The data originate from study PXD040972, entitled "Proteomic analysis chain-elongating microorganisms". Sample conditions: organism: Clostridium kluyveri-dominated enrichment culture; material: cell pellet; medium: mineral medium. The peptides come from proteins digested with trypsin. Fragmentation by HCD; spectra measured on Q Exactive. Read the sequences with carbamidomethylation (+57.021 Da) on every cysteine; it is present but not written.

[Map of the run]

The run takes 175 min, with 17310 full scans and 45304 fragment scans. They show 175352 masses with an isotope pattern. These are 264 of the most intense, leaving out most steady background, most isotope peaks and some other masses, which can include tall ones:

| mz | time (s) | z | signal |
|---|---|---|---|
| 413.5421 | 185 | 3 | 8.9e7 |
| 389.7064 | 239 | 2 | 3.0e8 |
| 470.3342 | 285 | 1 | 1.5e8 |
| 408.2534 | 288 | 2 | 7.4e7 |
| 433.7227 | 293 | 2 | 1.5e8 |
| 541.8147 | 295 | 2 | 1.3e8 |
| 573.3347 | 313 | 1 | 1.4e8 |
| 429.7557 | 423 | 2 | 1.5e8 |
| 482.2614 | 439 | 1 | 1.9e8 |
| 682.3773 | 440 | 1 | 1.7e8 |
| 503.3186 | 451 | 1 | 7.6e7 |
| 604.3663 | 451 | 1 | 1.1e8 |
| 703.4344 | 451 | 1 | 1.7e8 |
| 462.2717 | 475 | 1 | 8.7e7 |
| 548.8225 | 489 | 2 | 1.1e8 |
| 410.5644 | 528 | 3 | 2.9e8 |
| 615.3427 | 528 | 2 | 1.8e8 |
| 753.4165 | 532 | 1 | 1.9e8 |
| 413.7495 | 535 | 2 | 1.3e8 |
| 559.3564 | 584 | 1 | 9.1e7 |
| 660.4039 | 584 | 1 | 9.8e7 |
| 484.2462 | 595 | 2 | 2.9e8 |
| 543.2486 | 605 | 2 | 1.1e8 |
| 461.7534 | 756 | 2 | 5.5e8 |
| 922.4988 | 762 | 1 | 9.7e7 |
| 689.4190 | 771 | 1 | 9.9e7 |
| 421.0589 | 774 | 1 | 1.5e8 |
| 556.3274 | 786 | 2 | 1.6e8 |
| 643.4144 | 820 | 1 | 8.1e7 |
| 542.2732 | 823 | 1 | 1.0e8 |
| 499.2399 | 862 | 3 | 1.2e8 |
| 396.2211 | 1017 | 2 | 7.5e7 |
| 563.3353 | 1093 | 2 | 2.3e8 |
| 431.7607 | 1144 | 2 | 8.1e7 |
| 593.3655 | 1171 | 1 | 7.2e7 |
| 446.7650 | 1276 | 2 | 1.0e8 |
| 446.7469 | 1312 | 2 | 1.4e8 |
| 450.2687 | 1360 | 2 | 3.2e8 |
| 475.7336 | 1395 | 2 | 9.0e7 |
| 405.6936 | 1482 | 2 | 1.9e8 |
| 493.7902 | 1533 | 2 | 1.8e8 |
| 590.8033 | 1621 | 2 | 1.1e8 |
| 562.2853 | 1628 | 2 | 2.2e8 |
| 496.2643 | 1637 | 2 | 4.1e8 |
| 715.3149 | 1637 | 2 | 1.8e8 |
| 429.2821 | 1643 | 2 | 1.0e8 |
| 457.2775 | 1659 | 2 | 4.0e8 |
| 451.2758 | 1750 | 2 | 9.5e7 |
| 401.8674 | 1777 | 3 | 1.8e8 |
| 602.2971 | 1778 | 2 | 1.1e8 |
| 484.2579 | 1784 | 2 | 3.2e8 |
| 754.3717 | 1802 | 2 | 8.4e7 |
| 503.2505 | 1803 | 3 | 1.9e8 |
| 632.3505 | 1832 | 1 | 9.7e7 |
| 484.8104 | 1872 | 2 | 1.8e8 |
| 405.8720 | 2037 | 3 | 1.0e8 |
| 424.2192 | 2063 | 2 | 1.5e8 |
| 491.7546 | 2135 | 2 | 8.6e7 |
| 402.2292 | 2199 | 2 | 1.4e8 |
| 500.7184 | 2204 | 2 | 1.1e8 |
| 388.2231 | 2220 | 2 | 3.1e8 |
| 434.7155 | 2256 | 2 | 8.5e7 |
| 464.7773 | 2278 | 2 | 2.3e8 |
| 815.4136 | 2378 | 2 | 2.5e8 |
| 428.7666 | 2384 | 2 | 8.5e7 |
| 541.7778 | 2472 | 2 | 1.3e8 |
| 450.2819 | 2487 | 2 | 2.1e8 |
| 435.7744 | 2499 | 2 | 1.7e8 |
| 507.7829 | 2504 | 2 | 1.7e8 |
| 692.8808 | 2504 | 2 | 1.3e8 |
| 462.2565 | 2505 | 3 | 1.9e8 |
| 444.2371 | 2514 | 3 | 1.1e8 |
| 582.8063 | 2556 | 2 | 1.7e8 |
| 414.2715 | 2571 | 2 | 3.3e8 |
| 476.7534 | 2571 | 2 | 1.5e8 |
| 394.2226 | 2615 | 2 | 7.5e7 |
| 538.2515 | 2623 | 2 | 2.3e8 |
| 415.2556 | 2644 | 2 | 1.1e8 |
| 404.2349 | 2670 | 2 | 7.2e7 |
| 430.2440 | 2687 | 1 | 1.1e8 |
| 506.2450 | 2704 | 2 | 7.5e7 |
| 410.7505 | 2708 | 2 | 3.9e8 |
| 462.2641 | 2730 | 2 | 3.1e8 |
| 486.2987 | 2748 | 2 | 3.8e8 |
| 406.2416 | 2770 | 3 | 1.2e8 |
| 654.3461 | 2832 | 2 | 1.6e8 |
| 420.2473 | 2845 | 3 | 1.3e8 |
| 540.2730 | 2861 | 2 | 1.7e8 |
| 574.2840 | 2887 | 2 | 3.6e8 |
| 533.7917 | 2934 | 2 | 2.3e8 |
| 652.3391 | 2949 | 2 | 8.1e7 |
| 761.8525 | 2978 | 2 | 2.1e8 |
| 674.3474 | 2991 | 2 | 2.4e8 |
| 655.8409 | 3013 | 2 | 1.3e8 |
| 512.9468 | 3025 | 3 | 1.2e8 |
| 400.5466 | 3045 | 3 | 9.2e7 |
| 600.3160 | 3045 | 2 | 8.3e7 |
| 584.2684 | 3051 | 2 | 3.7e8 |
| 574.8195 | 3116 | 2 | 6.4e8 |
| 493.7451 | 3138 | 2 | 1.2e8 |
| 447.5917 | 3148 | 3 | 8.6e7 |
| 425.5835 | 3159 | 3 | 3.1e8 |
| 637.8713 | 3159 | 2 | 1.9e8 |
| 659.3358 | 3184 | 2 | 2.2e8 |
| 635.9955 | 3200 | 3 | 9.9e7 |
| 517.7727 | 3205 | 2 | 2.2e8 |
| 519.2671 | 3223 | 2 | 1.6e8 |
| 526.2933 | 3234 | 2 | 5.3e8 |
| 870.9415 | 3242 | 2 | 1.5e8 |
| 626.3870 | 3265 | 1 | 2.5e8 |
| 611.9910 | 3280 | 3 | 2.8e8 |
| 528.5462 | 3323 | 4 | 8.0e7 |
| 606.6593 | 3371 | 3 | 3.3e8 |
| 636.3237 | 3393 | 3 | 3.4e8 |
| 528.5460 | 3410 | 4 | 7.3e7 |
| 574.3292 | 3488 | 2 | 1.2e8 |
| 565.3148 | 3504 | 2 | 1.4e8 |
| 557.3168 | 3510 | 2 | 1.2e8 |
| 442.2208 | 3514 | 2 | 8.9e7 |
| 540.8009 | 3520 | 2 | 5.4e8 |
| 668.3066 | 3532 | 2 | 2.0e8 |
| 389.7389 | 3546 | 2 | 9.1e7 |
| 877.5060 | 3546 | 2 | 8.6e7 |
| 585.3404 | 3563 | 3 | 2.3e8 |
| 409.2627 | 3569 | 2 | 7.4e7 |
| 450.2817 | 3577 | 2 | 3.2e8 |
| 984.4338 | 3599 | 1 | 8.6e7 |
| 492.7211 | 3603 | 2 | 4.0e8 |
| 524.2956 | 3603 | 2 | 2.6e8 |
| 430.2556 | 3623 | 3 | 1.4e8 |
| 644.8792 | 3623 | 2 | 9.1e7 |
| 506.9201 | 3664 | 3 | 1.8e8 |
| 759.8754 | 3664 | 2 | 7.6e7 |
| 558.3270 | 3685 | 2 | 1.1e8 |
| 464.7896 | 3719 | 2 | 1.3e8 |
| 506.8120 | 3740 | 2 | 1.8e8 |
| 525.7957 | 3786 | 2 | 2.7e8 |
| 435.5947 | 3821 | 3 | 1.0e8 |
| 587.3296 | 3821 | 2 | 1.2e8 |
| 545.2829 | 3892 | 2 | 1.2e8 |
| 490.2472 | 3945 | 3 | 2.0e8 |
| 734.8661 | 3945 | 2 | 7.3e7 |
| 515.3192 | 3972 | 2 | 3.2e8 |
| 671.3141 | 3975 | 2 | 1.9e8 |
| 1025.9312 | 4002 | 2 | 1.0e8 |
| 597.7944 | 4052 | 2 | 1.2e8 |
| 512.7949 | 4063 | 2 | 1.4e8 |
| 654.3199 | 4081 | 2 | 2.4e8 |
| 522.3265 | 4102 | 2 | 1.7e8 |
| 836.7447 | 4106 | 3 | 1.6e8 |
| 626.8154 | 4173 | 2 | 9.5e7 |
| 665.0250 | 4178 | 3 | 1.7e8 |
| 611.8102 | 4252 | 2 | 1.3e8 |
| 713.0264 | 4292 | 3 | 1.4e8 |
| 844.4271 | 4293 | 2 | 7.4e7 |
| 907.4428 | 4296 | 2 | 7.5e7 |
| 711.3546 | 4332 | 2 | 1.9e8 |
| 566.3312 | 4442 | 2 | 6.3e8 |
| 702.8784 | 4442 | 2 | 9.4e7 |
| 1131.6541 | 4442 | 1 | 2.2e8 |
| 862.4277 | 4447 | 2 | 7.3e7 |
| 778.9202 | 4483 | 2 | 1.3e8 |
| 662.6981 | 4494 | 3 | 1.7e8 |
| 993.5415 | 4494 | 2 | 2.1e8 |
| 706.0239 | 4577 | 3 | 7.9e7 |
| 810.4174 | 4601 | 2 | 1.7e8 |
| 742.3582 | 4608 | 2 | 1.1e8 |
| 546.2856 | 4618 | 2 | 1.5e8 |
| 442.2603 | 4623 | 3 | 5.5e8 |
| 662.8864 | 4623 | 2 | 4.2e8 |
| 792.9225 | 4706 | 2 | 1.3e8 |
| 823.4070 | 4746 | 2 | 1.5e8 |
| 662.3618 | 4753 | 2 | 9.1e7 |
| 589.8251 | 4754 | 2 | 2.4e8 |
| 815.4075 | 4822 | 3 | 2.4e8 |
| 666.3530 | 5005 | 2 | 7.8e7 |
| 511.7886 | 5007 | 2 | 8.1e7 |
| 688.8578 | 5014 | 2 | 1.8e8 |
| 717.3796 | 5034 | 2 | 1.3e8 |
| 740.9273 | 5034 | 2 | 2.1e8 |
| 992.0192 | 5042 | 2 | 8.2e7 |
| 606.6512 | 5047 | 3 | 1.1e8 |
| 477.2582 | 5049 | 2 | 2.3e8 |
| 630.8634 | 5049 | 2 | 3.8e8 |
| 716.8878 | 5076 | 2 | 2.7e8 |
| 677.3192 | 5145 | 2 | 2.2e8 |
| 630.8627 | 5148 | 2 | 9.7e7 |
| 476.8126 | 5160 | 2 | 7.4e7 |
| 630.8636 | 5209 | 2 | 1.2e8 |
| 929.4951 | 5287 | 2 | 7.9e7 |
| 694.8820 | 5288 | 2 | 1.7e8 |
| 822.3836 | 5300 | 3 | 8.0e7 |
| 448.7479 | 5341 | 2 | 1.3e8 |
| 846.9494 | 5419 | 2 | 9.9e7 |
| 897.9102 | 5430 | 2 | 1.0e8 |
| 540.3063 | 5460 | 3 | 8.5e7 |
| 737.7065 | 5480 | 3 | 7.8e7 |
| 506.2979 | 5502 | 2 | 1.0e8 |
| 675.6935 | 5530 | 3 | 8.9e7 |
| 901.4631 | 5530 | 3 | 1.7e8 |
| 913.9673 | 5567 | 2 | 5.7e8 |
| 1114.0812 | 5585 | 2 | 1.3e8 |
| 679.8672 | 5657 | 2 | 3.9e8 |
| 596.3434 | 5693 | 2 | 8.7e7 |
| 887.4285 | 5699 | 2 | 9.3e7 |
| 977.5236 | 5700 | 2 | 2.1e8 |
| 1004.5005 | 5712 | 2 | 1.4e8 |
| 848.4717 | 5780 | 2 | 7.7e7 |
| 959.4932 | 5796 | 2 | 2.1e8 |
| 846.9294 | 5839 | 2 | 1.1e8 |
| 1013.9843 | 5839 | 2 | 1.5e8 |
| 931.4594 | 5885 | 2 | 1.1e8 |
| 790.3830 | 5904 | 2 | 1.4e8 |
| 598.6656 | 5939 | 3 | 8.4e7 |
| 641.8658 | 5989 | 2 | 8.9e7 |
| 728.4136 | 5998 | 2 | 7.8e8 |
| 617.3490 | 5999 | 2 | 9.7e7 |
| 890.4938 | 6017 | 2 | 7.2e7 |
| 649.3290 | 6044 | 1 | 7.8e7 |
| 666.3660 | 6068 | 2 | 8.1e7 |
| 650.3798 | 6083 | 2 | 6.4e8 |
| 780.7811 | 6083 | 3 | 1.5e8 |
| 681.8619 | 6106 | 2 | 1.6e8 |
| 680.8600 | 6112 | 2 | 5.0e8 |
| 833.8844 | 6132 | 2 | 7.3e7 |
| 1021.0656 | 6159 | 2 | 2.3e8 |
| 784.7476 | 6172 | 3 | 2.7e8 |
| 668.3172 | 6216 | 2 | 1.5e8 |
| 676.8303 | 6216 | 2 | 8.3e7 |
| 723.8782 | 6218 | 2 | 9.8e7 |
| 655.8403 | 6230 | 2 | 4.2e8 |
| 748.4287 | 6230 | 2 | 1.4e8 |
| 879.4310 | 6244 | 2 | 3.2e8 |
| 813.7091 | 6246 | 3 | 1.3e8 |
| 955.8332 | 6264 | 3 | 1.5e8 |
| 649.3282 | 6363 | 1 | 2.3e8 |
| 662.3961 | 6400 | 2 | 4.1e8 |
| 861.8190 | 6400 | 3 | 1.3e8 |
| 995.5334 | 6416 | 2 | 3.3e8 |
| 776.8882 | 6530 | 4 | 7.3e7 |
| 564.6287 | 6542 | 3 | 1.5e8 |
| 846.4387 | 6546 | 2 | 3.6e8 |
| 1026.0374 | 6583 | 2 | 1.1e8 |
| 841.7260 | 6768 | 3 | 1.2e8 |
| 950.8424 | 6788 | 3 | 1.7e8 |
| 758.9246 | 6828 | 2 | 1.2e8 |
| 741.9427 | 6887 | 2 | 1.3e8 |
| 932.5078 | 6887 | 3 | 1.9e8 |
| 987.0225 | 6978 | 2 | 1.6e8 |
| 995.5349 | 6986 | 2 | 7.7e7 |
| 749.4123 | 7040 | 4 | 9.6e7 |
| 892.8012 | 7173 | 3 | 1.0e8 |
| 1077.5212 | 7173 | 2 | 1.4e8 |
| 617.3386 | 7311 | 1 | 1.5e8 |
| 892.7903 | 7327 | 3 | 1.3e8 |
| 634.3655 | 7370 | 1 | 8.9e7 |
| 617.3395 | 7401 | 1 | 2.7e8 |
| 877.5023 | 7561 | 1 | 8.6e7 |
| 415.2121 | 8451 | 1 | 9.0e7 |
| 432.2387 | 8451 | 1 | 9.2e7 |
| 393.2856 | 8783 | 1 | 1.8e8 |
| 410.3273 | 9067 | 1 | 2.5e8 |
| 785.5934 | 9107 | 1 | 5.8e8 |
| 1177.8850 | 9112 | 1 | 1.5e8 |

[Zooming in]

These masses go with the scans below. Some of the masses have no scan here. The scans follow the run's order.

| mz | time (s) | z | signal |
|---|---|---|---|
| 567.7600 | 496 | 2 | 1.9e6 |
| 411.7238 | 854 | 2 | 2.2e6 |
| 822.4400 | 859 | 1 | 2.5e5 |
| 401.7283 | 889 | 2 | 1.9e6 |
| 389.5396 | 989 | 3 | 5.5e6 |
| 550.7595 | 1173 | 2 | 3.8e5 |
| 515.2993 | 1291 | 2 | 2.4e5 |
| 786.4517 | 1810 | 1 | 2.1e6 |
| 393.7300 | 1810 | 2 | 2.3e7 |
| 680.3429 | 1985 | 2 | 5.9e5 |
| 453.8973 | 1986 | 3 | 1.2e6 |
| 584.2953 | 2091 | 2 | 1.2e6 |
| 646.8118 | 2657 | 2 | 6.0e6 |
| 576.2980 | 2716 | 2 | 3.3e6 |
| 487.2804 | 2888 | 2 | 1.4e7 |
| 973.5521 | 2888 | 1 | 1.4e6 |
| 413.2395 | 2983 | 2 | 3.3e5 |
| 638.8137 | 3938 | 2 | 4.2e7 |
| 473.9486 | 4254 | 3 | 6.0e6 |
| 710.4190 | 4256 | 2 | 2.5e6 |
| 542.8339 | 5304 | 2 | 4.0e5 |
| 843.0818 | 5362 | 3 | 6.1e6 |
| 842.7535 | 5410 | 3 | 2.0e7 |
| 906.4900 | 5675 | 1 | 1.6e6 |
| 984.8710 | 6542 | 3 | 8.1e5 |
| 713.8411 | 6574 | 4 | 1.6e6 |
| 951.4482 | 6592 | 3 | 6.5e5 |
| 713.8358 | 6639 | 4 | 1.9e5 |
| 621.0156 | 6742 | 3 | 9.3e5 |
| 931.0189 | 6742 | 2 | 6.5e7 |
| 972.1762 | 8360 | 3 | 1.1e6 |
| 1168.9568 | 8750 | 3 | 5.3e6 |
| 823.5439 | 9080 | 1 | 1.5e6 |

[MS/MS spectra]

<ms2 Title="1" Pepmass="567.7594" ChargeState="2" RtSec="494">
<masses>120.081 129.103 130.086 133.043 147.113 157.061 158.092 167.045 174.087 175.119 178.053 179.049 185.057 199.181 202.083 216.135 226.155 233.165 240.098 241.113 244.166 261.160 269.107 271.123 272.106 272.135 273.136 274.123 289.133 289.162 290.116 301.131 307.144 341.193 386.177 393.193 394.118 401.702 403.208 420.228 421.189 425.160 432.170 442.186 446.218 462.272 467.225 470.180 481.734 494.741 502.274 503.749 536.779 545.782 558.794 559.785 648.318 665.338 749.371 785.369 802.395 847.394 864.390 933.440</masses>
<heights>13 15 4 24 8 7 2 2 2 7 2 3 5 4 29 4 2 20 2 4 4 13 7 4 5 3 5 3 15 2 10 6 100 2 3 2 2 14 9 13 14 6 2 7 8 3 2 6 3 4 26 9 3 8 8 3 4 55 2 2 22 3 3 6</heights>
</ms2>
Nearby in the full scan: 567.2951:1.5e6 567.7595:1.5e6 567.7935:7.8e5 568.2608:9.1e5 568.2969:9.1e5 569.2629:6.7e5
Best match: SNMHYVNNR
Reliability: 0.99
Ion assignments: y1-NH3 158.092, a2 174.087, y1 175.119, b2-NH3 185.057, b2 202.083, y2-NH3 272.135, y2 289.162, y3-NH3 386.177, y6-NH3^2+ 393.193, y6^2+ 401.702, y3 403.208, int MHY 432.170, a4 442.186, y7^2+ 467.225, b4 470.180, y4 502.274, y5 665.338, y6-NH3 785.369, y6 802.395, y7 933.440

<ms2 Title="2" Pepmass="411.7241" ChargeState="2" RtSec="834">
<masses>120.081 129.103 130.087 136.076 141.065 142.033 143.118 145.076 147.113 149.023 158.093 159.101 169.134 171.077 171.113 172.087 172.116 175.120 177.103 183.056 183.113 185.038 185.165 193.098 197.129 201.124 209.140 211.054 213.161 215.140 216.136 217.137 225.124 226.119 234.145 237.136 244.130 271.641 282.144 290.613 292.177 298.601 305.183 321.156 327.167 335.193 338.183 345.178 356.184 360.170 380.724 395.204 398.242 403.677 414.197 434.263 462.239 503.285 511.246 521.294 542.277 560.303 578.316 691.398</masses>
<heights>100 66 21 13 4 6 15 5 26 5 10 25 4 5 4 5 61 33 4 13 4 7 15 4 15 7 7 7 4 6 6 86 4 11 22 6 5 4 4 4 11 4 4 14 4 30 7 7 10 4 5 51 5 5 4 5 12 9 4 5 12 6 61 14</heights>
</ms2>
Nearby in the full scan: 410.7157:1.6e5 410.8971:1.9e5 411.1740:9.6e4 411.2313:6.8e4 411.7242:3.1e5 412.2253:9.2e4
Best match: MIGSVTSK
Reliability: 0.99
Ion assignments: y1-H2O 129.103, y1-NH3 130.087, y1 147.113, y2-H2O 216.136, a2 217.137, int GSV-H2O 226.119, y2 234.145, int GSV 244.130, y3 335.193, int GSVT 345.178, y4 434.263, y5-H2O 503.285, y5 521.294, y6-H2O 560.303, y6 578.316, y7 691.398

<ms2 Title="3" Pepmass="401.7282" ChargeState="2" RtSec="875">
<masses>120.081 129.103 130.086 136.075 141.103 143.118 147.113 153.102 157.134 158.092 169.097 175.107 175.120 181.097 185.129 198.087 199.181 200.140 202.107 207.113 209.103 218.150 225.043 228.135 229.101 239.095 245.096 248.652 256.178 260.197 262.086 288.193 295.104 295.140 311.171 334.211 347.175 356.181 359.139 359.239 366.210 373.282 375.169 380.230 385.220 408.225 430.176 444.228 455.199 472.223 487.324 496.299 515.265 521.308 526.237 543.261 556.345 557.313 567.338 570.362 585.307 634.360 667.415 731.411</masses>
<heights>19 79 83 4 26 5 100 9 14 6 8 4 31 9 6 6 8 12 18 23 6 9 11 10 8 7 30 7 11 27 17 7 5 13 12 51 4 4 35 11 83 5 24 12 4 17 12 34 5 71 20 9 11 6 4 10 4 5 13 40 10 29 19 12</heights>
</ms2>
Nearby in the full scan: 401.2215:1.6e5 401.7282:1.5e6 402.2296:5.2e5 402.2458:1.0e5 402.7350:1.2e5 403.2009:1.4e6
Best match: APM(ox)NIIK
Reliability: 0.99
Ion assignments: y1-H2O 129.103, y1-NH3 130.086, a2 141.103, y1 147.113, b2 169.097, y2 260.197, y6-CH4SO^2+ 334.211, int PM(ox)N 359.139, y6^2+ 366.210, y3 373.282, int M(ox)NI 375.169, b4 430.176, int PM(ox)NI 472.223, y4 487.324, a5 515.265, b5-NH3 526.237, b5 543.261, y5-CH4SO 570.362, int PM(ox)NII 585.307, y5 634.360, y6-CH4SO 667.415, y6 731.411

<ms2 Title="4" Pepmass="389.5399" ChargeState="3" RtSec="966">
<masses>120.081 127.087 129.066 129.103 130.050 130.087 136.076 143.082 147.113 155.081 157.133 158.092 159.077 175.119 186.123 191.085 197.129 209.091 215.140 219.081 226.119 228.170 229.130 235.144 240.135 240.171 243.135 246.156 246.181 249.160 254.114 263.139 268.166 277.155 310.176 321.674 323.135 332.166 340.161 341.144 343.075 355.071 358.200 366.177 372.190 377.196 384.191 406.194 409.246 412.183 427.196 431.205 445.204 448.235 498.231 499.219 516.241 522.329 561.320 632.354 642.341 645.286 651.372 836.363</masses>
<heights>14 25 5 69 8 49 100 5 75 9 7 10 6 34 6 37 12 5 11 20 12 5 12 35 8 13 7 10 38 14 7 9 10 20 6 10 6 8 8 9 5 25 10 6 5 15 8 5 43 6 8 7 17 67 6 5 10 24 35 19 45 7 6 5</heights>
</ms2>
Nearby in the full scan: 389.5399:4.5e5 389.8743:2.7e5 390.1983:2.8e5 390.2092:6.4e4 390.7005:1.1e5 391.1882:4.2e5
Best match: NKDSAEIYVK
Reliability: 0.99
Ion assignments: y1-H2O 129.103, y1-NH3 130.087, Y immonium 136.076, y1 147.113, b2-NH3 226.119, y2-H2O 228.170, y2 246.181, b3-H2O 340.161, b3-NH3 341.144, int EIY 406.194, y3 409.246, b4-H2O 427.196, b4 445.204, b5-H2O 498.231, b5-NH3 499.219, b5 516.241, y4 522.329, b6 645.286, y5 651.372

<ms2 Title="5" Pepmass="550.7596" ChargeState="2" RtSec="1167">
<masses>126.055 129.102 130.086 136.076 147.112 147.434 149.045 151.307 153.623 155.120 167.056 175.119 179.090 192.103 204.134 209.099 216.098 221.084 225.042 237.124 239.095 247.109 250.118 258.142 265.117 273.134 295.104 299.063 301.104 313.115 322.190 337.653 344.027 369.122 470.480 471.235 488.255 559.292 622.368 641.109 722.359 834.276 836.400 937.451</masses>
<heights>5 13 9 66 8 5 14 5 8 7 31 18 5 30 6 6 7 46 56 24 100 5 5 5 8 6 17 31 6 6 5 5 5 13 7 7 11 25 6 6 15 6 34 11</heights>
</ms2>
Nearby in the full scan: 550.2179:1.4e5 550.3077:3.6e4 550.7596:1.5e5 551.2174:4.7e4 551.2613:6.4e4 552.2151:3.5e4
Best match: YTNYANQAR
Reliability: 0.99
Ion assignments: Y immonium 136.076, y1 175.119, a2 237.124, b2-H2O 247.109, b2 265.117, y4-NH3 471.235, y4 488.255, y5 559.292, y6 722.359, y7 836.400, y8 937.451

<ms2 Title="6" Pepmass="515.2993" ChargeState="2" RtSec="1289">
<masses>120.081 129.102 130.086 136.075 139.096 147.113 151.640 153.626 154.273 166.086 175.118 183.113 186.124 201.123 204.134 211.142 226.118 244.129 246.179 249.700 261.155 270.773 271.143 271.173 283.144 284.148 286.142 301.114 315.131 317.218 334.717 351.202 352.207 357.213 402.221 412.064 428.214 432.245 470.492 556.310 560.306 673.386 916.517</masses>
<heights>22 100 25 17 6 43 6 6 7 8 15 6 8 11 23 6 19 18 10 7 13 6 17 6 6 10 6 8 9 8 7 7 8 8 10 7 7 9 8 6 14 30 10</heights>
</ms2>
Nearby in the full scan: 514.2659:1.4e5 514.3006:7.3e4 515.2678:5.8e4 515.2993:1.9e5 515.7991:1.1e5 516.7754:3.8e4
Best match: LDKLQDAVK
Reliability: 0.99
Ion assignments: y1-H2O 129.102, y1-NH3 130.086, y1 147.113, a2 201.123, y2 246.179, int DAV 286.142, int QDA 315.131, y3 317.218, b3 357.213, int LQDA 428.214, y4 432.245, y5 560.306, y6 673.386, y8 916.517

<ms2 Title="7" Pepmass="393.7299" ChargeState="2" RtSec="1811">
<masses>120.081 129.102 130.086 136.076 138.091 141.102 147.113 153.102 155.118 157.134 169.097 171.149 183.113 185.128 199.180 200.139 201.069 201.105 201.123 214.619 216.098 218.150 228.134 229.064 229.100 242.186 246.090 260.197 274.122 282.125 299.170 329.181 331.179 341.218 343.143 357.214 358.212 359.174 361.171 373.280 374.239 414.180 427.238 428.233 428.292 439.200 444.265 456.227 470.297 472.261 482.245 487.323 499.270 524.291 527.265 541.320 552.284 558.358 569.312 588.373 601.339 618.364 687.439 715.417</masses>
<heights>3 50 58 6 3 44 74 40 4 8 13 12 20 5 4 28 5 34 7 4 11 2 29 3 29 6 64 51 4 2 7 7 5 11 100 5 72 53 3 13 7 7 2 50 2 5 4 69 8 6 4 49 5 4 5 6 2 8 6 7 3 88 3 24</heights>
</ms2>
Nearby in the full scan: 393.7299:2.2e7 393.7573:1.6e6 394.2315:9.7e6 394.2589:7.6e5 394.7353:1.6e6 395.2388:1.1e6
Against scan 3, the neutral mass is about 16.00 Da lighter. Shared peaks include scan 3's b2, y1, y2, y3 and y4. Shifted by that mass, divided by the ion's charge: scan 3's b4 to 414.180, b5 to 527.265, y5 to 618.364, y6 to 715.417, y6^2+ to 358.212.
Best match: APMNIIK
Reliability: 0.99
Ion assignments: y1-H2O 129.102, y1-NH3 130.086, a2 141.102, y1 147.113, b2 169.097, int NI-CO 200.139, int PM-CO 201.105, int NI 228.134, int PM 229.100, y2-H2O 242.186, int MN 246.090, y2 260.197, b3-H2O 282.125, int NII 341.218, int PMN 343.143, y6^2+ 358.212, int MNI 359.174, y3 373.280, b4 414.180, int PMNI 456.227, y4-NH3 470.297, int MNII 472.261, y4 487.323, a5 499.270, b5 527.265, int PMNII 569.312, y5-NH3 601.339, y5 618.364, y6 715.417

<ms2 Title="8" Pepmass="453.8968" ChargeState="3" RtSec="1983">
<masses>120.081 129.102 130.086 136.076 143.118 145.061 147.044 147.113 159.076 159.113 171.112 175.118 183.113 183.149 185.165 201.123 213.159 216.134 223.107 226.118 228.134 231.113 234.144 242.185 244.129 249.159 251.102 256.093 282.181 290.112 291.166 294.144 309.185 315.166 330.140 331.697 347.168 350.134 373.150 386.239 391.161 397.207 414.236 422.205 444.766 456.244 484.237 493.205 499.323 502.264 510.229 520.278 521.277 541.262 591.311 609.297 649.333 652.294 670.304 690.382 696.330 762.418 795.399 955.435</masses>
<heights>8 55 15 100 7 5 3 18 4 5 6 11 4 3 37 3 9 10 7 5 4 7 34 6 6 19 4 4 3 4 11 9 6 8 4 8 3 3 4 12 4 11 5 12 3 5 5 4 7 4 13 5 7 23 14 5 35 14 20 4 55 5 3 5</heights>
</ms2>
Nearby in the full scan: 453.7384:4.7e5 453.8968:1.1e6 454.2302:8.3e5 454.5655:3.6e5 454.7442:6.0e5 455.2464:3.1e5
Best match: YLKDAVEGSYSK
Reliability: 0.99
Ion assignments: y1-H2O 129.102, y1-NH3 130.086, Y immonium 136.076, int AV-CO 143.118, int GS 145.061, y1 147.113, int AV 171.112, y2-H2O 216.134, int SY-CO 223.107, y2 234.144, int LK 242.185, int KD 244.129, a2 249.159, int SY 251.102, int KDA 315.166, y3 397.207, int KDAV 414.236, y4 484.237, b4-H2O 502.264, b4 520.278, y5 541.262, b5 591.311, y6-H2O 652.294, y6 670.304, b6 690.382, y9 955.435

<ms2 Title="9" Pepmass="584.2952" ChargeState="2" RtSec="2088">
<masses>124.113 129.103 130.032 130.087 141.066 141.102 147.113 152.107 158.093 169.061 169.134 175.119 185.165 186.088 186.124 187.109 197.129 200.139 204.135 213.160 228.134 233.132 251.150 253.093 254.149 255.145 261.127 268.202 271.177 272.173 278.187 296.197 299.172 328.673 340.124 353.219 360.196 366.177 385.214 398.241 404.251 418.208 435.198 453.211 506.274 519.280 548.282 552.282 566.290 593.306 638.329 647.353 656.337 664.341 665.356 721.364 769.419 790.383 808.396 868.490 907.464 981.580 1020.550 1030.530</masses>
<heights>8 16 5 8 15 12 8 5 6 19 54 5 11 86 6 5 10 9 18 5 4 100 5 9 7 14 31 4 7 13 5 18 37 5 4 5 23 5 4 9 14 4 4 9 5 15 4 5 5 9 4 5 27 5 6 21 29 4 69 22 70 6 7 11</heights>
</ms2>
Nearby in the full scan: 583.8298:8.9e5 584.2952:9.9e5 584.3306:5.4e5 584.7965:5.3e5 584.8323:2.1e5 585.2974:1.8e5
Best match: M(ox)IVSGASAYPR
Reliability: 0.99
Ion assignments: y1-NH3 158.093, y1 175.119, b2-CH4SO 197.129, a2 233.132, y2-NH3 255.145, b2 261.127, y2 272.173, b3-CH4SO 296.197, b3 360.196, y3-NH3 418.208, y4 506.274, y5 593.306, y6 664.341, y7 721.364, y8-H2O 790.383, y8 808.396, y9 907.464, y10 1020.550

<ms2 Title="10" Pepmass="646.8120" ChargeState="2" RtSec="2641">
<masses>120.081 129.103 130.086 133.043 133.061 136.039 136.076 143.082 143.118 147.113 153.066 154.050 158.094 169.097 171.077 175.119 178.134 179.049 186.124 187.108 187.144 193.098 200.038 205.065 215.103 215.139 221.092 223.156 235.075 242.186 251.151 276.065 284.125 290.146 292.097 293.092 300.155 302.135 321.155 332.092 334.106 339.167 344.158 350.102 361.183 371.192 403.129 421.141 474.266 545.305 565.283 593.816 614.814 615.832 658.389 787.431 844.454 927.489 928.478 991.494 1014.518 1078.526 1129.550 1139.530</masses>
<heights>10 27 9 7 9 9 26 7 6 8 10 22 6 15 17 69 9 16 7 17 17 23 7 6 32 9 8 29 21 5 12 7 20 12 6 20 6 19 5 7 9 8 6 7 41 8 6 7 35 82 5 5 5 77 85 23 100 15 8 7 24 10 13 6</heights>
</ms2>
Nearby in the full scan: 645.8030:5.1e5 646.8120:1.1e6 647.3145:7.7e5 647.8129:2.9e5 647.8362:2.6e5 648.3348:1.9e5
Best match: VDSM(ox)GEIALADR
Reliability: 0.75
Ion assignments: y1-NH3 158.094, y1 175.119, a2 187.108, int M(ox)G 205.065, b2 215.103, int SM(ox) 235.075, b3-H2O 284.125, y2 290.146, int SM(ox)G 292.097, int GEI 300.155, b3 302.135, int DSM(ox)-H2O 332.092, int M(ox)GE 334.106, y3-NH3 344.158, int DSM(ox) 350.102, y3 361.183, int GEIA 371.192, int SM(ox)GE 421.141, y4 474.266, y5 545.305, p-CH4SO^2+ 614.814, y6 658.389, y7 787.431, y8 844.454, y9-CH4SO 927.489, y9 991.494, y10-CH4SO 1014.518, y10 1078.526, y11-CH4SO 1129.550

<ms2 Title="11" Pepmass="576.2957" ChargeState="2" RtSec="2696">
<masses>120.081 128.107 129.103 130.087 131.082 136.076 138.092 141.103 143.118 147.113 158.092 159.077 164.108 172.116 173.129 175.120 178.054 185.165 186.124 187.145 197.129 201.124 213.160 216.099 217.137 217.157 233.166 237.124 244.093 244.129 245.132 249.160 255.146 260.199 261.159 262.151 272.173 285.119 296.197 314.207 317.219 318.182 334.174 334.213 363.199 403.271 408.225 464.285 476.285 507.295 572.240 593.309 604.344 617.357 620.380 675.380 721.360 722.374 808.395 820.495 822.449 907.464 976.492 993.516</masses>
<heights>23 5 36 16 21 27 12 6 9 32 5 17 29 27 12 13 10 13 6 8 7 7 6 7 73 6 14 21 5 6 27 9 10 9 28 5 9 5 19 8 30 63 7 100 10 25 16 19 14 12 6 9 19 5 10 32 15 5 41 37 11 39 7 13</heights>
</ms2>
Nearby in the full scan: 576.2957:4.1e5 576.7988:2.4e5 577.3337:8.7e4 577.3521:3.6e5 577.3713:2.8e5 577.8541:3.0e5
Compared with scan 9, the neutral mass is about 16.00 Da lighter. The peaks in common include that scan's y1, y2, y5, y7, y8 and y9. Moved by the same mass: that scan's b2 to 245.132.
Best match: MIVSGASAYPR
Reliability: 0.99
Ion assignments: Y immonium 136.076, y1-NH3 158.092, y1 175.120, int SGA 216.099, a2 217.137, int VSG 244.129, b2 245.132, y2-NH3 255.146, y2 272.173, y5 593.309, y7 721.360, y8 808.395, y9 907.464

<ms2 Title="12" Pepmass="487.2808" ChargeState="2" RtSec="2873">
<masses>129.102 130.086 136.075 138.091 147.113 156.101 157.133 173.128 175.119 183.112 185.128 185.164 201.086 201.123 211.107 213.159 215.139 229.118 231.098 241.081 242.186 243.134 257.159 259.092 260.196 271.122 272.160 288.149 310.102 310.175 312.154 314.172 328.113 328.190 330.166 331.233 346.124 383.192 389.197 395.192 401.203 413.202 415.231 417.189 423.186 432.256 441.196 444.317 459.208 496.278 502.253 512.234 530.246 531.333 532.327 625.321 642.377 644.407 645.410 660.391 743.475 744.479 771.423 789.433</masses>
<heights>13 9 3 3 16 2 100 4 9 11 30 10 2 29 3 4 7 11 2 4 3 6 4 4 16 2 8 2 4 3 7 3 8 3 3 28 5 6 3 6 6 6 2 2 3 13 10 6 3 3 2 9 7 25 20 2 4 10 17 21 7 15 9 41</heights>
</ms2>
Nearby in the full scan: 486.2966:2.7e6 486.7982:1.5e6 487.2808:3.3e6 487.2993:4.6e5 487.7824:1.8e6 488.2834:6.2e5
Best match: ALEESIALK
Reliability: 0.98
Ion assignments: y1-H2O 129.102, y1-NH3 130.086, y1 147.113, a2 157.133, int SI-CO 173.128, int SI-H2O 183.112, b2 185.128, int SI 201.123, int LE-CO 215.139, int EE-CO 231.098, int EE-H2O 241.081, y2-H2O 242.186, int LE 243.134, int EE 259.092, y2 260.196, int SIA 272.160, int ESI-H2O 312.154, b3 314.172, int EES-H2O 328.113, int ESI 330.166, y3 331.233, int EES 346.124, int ESIA 401.203, y4 444.317, int LEES 459.208, a5 502.253, b5-H2O 512.234, b5 530.246, b6-H2O 625.321, y6-H2O 642.377, y6 660.391, y7-H2O 771.423, y7 789.433

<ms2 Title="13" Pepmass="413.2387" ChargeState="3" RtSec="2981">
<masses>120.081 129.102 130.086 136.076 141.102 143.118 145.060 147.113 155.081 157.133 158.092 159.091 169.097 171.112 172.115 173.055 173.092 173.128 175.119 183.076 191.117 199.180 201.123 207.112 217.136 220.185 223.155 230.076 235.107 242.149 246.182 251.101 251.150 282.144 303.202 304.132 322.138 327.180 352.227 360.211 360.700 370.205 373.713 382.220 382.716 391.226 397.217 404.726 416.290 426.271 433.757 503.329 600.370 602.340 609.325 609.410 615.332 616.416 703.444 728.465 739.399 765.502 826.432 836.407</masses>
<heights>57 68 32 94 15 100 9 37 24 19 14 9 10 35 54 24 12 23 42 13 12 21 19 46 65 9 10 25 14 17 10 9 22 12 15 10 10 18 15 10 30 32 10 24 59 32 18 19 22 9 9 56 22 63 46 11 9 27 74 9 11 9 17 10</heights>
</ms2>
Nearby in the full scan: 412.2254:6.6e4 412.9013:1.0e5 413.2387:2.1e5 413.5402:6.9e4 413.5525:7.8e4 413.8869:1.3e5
Best match: EAVAYSISKLR picked at isotope +1
Reliability: 0.99
Ion assignments: Y immonium 136.076, y1-NH3 158.092, a2 173.092, y1 175.119, b2-H2O 183.076, int AVA 242.149, b3-H2O 282.144, int AYS 322.138, y6^2+ 352.227, y7^2+ 433.757, y4 503.329, y5 616.416, y6 703.444

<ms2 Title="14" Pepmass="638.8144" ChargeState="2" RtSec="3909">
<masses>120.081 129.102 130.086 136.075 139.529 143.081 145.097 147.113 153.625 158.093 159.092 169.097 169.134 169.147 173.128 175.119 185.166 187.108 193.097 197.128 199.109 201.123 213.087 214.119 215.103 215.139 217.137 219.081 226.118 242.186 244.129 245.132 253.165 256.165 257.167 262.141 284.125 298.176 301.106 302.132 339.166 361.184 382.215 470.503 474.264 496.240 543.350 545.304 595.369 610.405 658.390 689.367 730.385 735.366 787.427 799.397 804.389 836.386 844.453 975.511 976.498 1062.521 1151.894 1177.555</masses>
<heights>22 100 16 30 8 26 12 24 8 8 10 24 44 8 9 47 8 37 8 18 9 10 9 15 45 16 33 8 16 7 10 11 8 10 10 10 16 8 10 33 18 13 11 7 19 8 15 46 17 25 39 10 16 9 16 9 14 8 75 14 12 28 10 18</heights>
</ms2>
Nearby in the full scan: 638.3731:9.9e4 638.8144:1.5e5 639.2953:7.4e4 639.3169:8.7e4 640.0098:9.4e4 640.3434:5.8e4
Best match: VDSMGEIALADR
Reliability: 0.75
Ion assignments: y1-NH3 158.093, y1 175.119, a2 187.108, b2 215.103, int ALA 256.165, b3-H2O 284.125, b3 302.132, y3 361.184, y4 474.264, y5 545.304, y6 658.390, y7 787.427, y8 844.453, y10 1062.521, y11 1177.555

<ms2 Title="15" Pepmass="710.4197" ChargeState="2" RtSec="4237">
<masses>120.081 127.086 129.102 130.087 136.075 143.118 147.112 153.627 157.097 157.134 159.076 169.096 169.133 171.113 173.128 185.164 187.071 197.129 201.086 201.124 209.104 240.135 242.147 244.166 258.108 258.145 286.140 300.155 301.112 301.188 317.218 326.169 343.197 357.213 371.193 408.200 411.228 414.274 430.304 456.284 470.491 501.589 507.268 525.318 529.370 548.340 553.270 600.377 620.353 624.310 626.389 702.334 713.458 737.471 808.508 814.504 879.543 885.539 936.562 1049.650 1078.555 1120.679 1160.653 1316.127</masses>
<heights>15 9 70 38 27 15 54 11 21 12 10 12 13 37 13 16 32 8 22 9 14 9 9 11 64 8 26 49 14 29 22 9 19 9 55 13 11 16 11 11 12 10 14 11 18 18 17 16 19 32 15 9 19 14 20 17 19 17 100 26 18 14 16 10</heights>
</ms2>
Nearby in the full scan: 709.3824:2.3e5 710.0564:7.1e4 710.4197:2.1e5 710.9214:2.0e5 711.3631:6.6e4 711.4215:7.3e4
Best match: IGEAIGAAHAVIGLK
Reliability: 0.99
Ion assignments: y1-H2O 129.102, y1-NH3 130.087, a2 143.118, y1 147.112, b2 171.113, int AIG 242.147, int GEA 258.108, b3 300.155, y3 317.218, a4 343.197, b4 371.193, y4 430.304, y11^2+ 525.318, y5 529.370, y7 737.471, y8 808.508, y9 879.543, y10 936.562, y11 1049.650, y12 1120.679, b13 1160.653

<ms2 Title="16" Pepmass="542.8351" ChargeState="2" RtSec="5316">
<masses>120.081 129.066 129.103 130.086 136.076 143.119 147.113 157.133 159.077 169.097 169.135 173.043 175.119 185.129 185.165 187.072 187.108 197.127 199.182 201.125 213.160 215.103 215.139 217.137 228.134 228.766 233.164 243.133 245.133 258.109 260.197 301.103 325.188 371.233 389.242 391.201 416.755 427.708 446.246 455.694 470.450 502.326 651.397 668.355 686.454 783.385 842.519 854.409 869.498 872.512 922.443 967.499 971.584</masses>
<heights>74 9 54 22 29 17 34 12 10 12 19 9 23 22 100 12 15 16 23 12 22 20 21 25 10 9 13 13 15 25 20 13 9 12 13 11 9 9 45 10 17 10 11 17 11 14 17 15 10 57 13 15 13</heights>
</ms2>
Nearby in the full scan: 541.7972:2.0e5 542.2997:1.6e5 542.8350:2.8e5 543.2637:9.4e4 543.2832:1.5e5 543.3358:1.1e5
Best match: LVGEALLEIK
Reliability: 0.98
Ion assignments: y1-H2O 129.103, y1-NH3 130.086, y1 147.113, a2 185.165, b2 213.160, int GEA 258.109, y2 260.197, y3-H2O 371.233, y3 389.242, y4 502.326, y6 686.454, y8 872.512, y9 971.584

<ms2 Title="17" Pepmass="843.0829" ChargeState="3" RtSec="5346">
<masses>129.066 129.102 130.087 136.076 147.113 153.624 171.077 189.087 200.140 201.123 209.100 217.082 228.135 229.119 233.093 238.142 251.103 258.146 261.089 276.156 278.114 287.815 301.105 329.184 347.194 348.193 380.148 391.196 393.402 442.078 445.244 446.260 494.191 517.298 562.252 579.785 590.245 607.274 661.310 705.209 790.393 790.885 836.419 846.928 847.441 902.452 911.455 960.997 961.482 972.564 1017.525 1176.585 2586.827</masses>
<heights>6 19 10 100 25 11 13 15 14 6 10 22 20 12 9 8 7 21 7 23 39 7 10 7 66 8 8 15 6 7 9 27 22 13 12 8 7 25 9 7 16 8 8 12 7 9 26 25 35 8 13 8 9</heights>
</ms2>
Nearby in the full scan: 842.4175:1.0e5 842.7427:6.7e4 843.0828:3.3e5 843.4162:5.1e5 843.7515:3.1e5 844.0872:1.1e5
Best match: TDYNLVELGGANRYETN(deam)VAVAEK
Reliability: 0.70
Lower-ranked matches: TDYNLVELGGAN(deam)RYETNVAVAEK 0.20
Ion assignments, assuming the first: int GA 129.066, y1-H2O 129.102, y1-NH3 130.087, Y immonium 136.076, y1 147.113, a2 189.087, int NL-CO 200.140, int VE-CO 201.123, b2 217.082, int NL 228.135, int VE 229.119, y2-H2O 258.146, y2 276.156, int YN 278.114, y3-H2O 329.184, y3 347.194, b3 380.148, int YNL 391.196, y4 446.260, b4 494.191, y5 517.298, b5-NH3 590.245, b5 607.274, y15^2+ 790.393, y16^2+ 846.928, y17-H2O^2+ 902.452, y17^2+ 911.455, y18^2+ 960.997, y9 961.482, y19^2+ 1017.525

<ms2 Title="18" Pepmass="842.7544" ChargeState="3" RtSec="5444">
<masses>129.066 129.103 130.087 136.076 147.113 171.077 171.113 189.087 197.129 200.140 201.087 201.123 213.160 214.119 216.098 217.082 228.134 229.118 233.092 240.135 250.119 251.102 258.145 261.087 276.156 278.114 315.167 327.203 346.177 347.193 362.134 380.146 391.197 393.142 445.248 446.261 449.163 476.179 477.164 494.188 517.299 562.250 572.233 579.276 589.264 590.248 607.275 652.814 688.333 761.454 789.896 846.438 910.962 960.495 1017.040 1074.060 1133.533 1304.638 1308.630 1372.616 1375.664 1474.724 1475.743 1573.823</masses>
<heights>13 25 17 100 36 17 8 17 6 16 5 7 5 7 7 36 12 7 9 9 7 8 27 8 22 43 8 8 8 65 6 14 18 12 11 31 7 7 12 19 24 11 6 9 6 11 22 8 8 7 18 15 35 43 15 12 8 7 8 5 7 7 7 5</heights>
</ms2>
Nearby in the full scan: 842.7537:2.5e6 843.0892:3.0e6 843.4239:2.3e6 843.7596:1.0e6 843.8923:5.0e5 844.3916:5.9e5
Best match: TDYNLVELGGANRYETNVAVAEK
Reliability: 0.99
Ion assignments: int GA 129.066, y1-H2O 129.103, y1-NH3 130.087, Y immonium 136.076, y1 147.113, int LG 171.113, a2 189.087, int NL-CO 200.140, int AE 201.087, int VE-CO 201.123, int LV 213.160, int NV 214.119, int TN 216.098, b2 217.082, int NL 228.134, int VE 229.118, int YN-CO 250.119, y2-H2O 258.145, y2 276.156, int YN 278.114, int TNV 315.167, int NLV 327.203, y3 347.193, b3-H2O 362.134, b3 380.146, int YNL 391.197, int DYN 393.142, y4 446.261, b4-H2O 476.179, b4-NH3 477.164, b4 494.188, y5 517.299, a5 579.276, b5-H2O 589.264, b5-NH3 590.248, b5 607.275, b6-H2O 688.333, y15^2+ 789.896, y16^2+ 846.438, y17^2+ 910.962, y9 960.495, y19^2+ 1017.040, y20^2+ 1074.060

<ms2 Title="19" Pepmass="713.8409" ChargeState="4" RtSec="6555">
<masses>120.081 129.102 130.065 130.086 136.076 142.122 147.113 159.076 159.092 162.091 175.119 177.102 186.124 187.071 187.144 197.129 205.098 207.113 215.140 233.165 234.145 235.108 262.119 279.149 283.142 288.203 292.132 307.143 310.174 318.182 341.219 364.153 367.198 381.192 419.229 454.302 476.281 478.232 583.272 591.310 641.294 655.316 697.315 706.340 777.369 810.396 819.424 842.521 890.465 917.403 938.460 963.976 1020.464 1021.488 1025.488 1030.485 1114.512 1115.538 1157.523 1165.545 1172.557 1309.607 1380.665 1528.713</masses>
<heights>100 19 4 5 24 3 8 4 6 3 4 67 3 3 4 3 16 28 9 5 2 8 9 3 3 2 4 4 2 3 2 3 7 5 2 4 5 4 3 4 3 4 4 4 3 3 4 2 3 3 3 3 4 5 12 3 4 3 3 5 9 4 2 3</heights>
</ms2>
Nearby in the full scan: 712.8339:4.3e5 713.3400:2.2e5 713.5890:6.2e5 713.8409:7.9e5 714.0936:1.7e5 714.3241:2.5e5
Best match: GFGFITGEDGKDVFAHFSQINSEGYK picked at isotope +2
Reliability: 0.99
Ion assignments: F immonium 120.081, y1-H2O 129.102, y1-NH3 130.086, Y immonium 136.076, y1 147.113, int TG 159.076, a2 177.102, int GK 186.124, int GE 187.071, int IT-CO 187.144, int IT-H2O 197.129, b2 205.098, int FS-CO 207.113, int IT 215.140, int FS 235.108, b3 262.119, y2 310.174, int GFI 318.182, y3 367.198, int GFIT 419.229, y4-H2O 478.232, y5 583.272, y11^2+ 655.316, y6 697.315, y7 810.396, y8 938.460, y17^2+ 963.976, y18^2+ 1021.488, y9 1025.488, y20^2+ 1114.512, y10 1172.557, y11 1309.607, y12 1380.665

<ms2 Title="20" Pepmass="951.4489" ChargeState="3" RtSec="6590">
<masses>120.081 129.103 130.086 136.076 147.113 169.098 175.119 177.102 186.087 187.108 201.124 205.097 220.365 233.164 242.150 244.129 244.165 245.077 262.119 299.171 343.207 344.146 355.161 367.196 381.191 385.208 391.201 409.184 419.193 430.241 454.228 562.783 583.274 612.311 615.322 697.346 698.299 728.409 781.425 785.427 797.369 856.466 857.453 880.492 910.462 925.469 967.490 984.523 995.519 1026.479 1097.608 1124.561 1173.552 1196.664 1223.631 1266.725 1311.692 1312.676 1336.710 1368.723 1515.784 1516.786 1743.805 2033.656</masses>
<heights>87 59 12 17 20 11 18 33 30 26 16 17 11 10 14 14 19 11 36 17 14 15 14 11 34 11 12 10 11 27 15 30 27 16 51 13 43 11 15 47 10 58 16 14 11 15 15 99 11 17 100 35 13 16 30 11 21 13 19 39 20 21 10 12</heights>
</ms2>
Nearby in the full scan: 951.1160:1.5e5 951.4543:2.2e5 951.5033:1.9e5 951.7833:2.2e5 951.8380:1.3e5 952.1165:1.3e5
Best match: GFGFITGEDGKDVFAHFSQIN(deam)SEGYK picked at isotope +1
Reliability: 0.75
Ion assignments: F immonium 120.081, y1-H2O 129.103, y1-NH3 130.086, Y immonium 136.076, y1 147.113, a2 177.102, b2 205.097, b3 262.119, y3 367.196, a4 381.191, b4 409.184, y5 583.274, y6 698.299, y9 1026.479, y10 1173.552

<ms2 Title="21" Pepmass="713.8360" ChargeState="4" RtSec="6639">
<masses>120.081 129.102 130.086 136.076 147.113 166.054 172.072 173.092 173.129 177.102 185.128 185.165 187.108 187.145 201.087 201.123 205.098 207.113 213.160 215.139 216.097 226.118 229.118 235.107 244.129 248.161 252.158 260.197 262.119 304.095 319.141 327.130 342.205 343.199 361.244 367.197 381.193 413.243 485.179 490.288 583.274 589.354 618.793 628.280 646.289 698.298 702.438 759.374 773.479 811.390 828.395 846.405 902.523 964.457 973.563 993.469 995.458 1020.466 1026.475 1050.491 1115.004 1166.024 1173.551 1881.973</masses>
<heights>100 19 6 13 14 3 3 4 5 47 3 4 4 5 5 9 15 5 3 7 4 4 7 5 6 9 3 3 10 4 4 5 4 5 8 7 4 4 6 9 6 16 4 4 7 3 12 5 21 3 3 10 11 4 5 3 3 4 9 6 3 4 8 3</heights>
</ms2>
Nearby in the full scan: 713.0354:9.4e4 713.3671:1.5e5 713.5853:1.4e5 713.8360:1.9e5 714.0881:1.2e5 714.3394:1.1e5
Best match: GFGFITGEDGKDVFAHFSQIN(deam)SEGYK picked at isotope +1
Reliability: 0.80
Ion assignments: F immonium 120.081, y1-H2O 129.102, y1-NH3 130.086, Y immonium 136.076, y1 147.113, a2 177.102, int IT-CO 187.145, int IN(deam)-CO 201.123, b2 205.098, int FS-CO 207.113, int IT 215.139, int SQ 216.097, int IN(deam) 229.118, int FS 235.107, int KD 244.129, b3 262.119, int KDV 343.199, y3 367.197, y5 583.274, y6 698.298, y7 811.390, y17^2+ 964.457, y9 1026.475, y20^2+ 1115.004, y10 1173.551

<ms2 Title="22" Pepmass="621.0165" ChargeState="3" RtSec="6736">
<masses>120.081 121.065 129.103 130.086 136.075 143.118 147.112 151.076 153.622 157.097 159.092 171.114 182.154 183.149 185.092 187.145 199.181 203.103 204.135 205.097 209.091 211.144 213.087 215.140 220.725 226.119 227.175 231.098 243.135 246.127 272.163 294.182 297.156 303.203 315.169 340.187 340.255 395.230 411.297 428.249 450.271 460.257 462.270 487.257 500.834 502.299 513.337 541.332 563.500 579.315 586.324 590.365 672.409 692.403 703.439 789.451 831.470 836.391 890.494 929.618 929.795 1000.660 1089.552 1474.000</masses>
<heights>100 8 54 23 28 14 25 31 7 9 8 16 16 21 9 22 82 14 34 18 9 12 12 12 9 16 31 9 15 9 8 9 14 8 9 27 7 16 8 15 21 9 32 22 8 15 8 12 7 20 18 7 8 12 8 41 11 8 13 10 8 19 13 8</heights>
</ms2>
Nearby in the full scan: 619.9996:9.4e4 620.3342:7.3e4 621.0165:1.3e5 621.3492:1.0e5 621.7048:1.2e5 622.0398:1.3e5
Best match: LIGVSALSTETPLEFVGK
Reliability: 0.99
Ion assignments: F immonium 120.081, y1-H2O 129.103, y1-NH3 130.086, y1 147.112, a2 199.181, y2 204.135, b2 227.175, int SAL 272.163, y3 303.203, int GVSA 315.169, int PLE 340.187, y7^2+ 395.230, y4 450.271, int PLEF 487.257, a6 513.337, b6 541.332, y5 579.315, int PLEFV 586.324, y6 692.403, y7 789.451, y8 890.494

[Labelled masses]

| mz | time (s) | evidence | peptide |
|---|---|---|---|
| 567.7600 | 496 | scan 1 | SNMHYVNNR |
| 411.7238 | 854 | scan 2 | MIGSVTSK |
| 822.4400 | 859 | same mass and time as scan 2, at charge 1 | MIGSVTSK |
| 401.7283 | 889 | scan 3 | APM(ox)NIIK |
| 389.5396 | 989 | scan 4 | NKDSAEIYVK |
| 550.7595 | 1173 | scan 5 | YTNYANQAR |
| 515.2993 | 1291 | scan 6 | LDKLQDAVK |
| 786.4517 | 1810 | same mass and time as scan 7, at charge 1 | APMNIIK |
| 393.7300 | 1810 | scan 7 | APMNIIK |
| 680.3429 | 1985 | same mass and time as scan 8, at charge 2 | YLKDAVEGSYSK |
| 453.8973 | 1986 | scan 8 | YLKDAVEGSYSK |
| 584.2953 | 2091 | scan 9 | M(ox)IVSGASAYPR |
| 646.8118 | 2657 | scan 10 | VDSM(ox)GEIALADR (uncertain) |
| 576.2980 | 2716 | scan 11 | MIVSGASAYPR |
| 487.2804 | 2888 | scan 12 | ALEESIALK |
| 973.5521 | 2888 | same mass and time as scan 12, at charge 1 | ALEESIALK |
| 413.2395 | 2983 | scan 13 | EAVAYSISKLR picked at isotope +1 |
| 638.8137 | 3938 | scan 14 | VDSMGEIALADR (uncertain) |
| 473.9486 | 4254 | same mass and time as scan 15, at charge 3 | IGEAIGAAHAVIGLK |
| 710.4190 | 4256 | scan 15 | IGEAIGAAHAVIGLK |
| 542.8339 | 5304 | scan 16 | LVGEALLEIK |
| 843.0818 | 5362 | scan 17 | TDYNLVELGGANRYETN(deam)VAVAEK (site uncertain) |
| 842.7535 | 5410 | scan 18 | TDYNLVELGGANRYETNVAVAEK |
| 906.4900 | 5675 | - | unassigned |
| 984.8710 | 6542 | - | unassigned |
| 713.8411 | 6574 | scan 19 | GFGFITGEDGKDVFAHFSQINSEGYK picked at isotope +2 |
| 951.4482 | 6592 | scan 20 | GFGFITGEDGKDVFAHFSQIN(deam)SEGYK picked at isotope +1 (uncertain) |
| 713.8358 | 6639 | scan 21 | GFGFITGEDGKDVFAHFSQIN(deam)SEGYK picked at isotope +1 (uncertain) |
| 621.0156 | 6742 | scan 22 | LIGVSALSTETPLEFVGK |
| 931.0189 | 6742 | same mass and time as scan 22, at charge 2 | LIGVSALSTETPLEFVGK |
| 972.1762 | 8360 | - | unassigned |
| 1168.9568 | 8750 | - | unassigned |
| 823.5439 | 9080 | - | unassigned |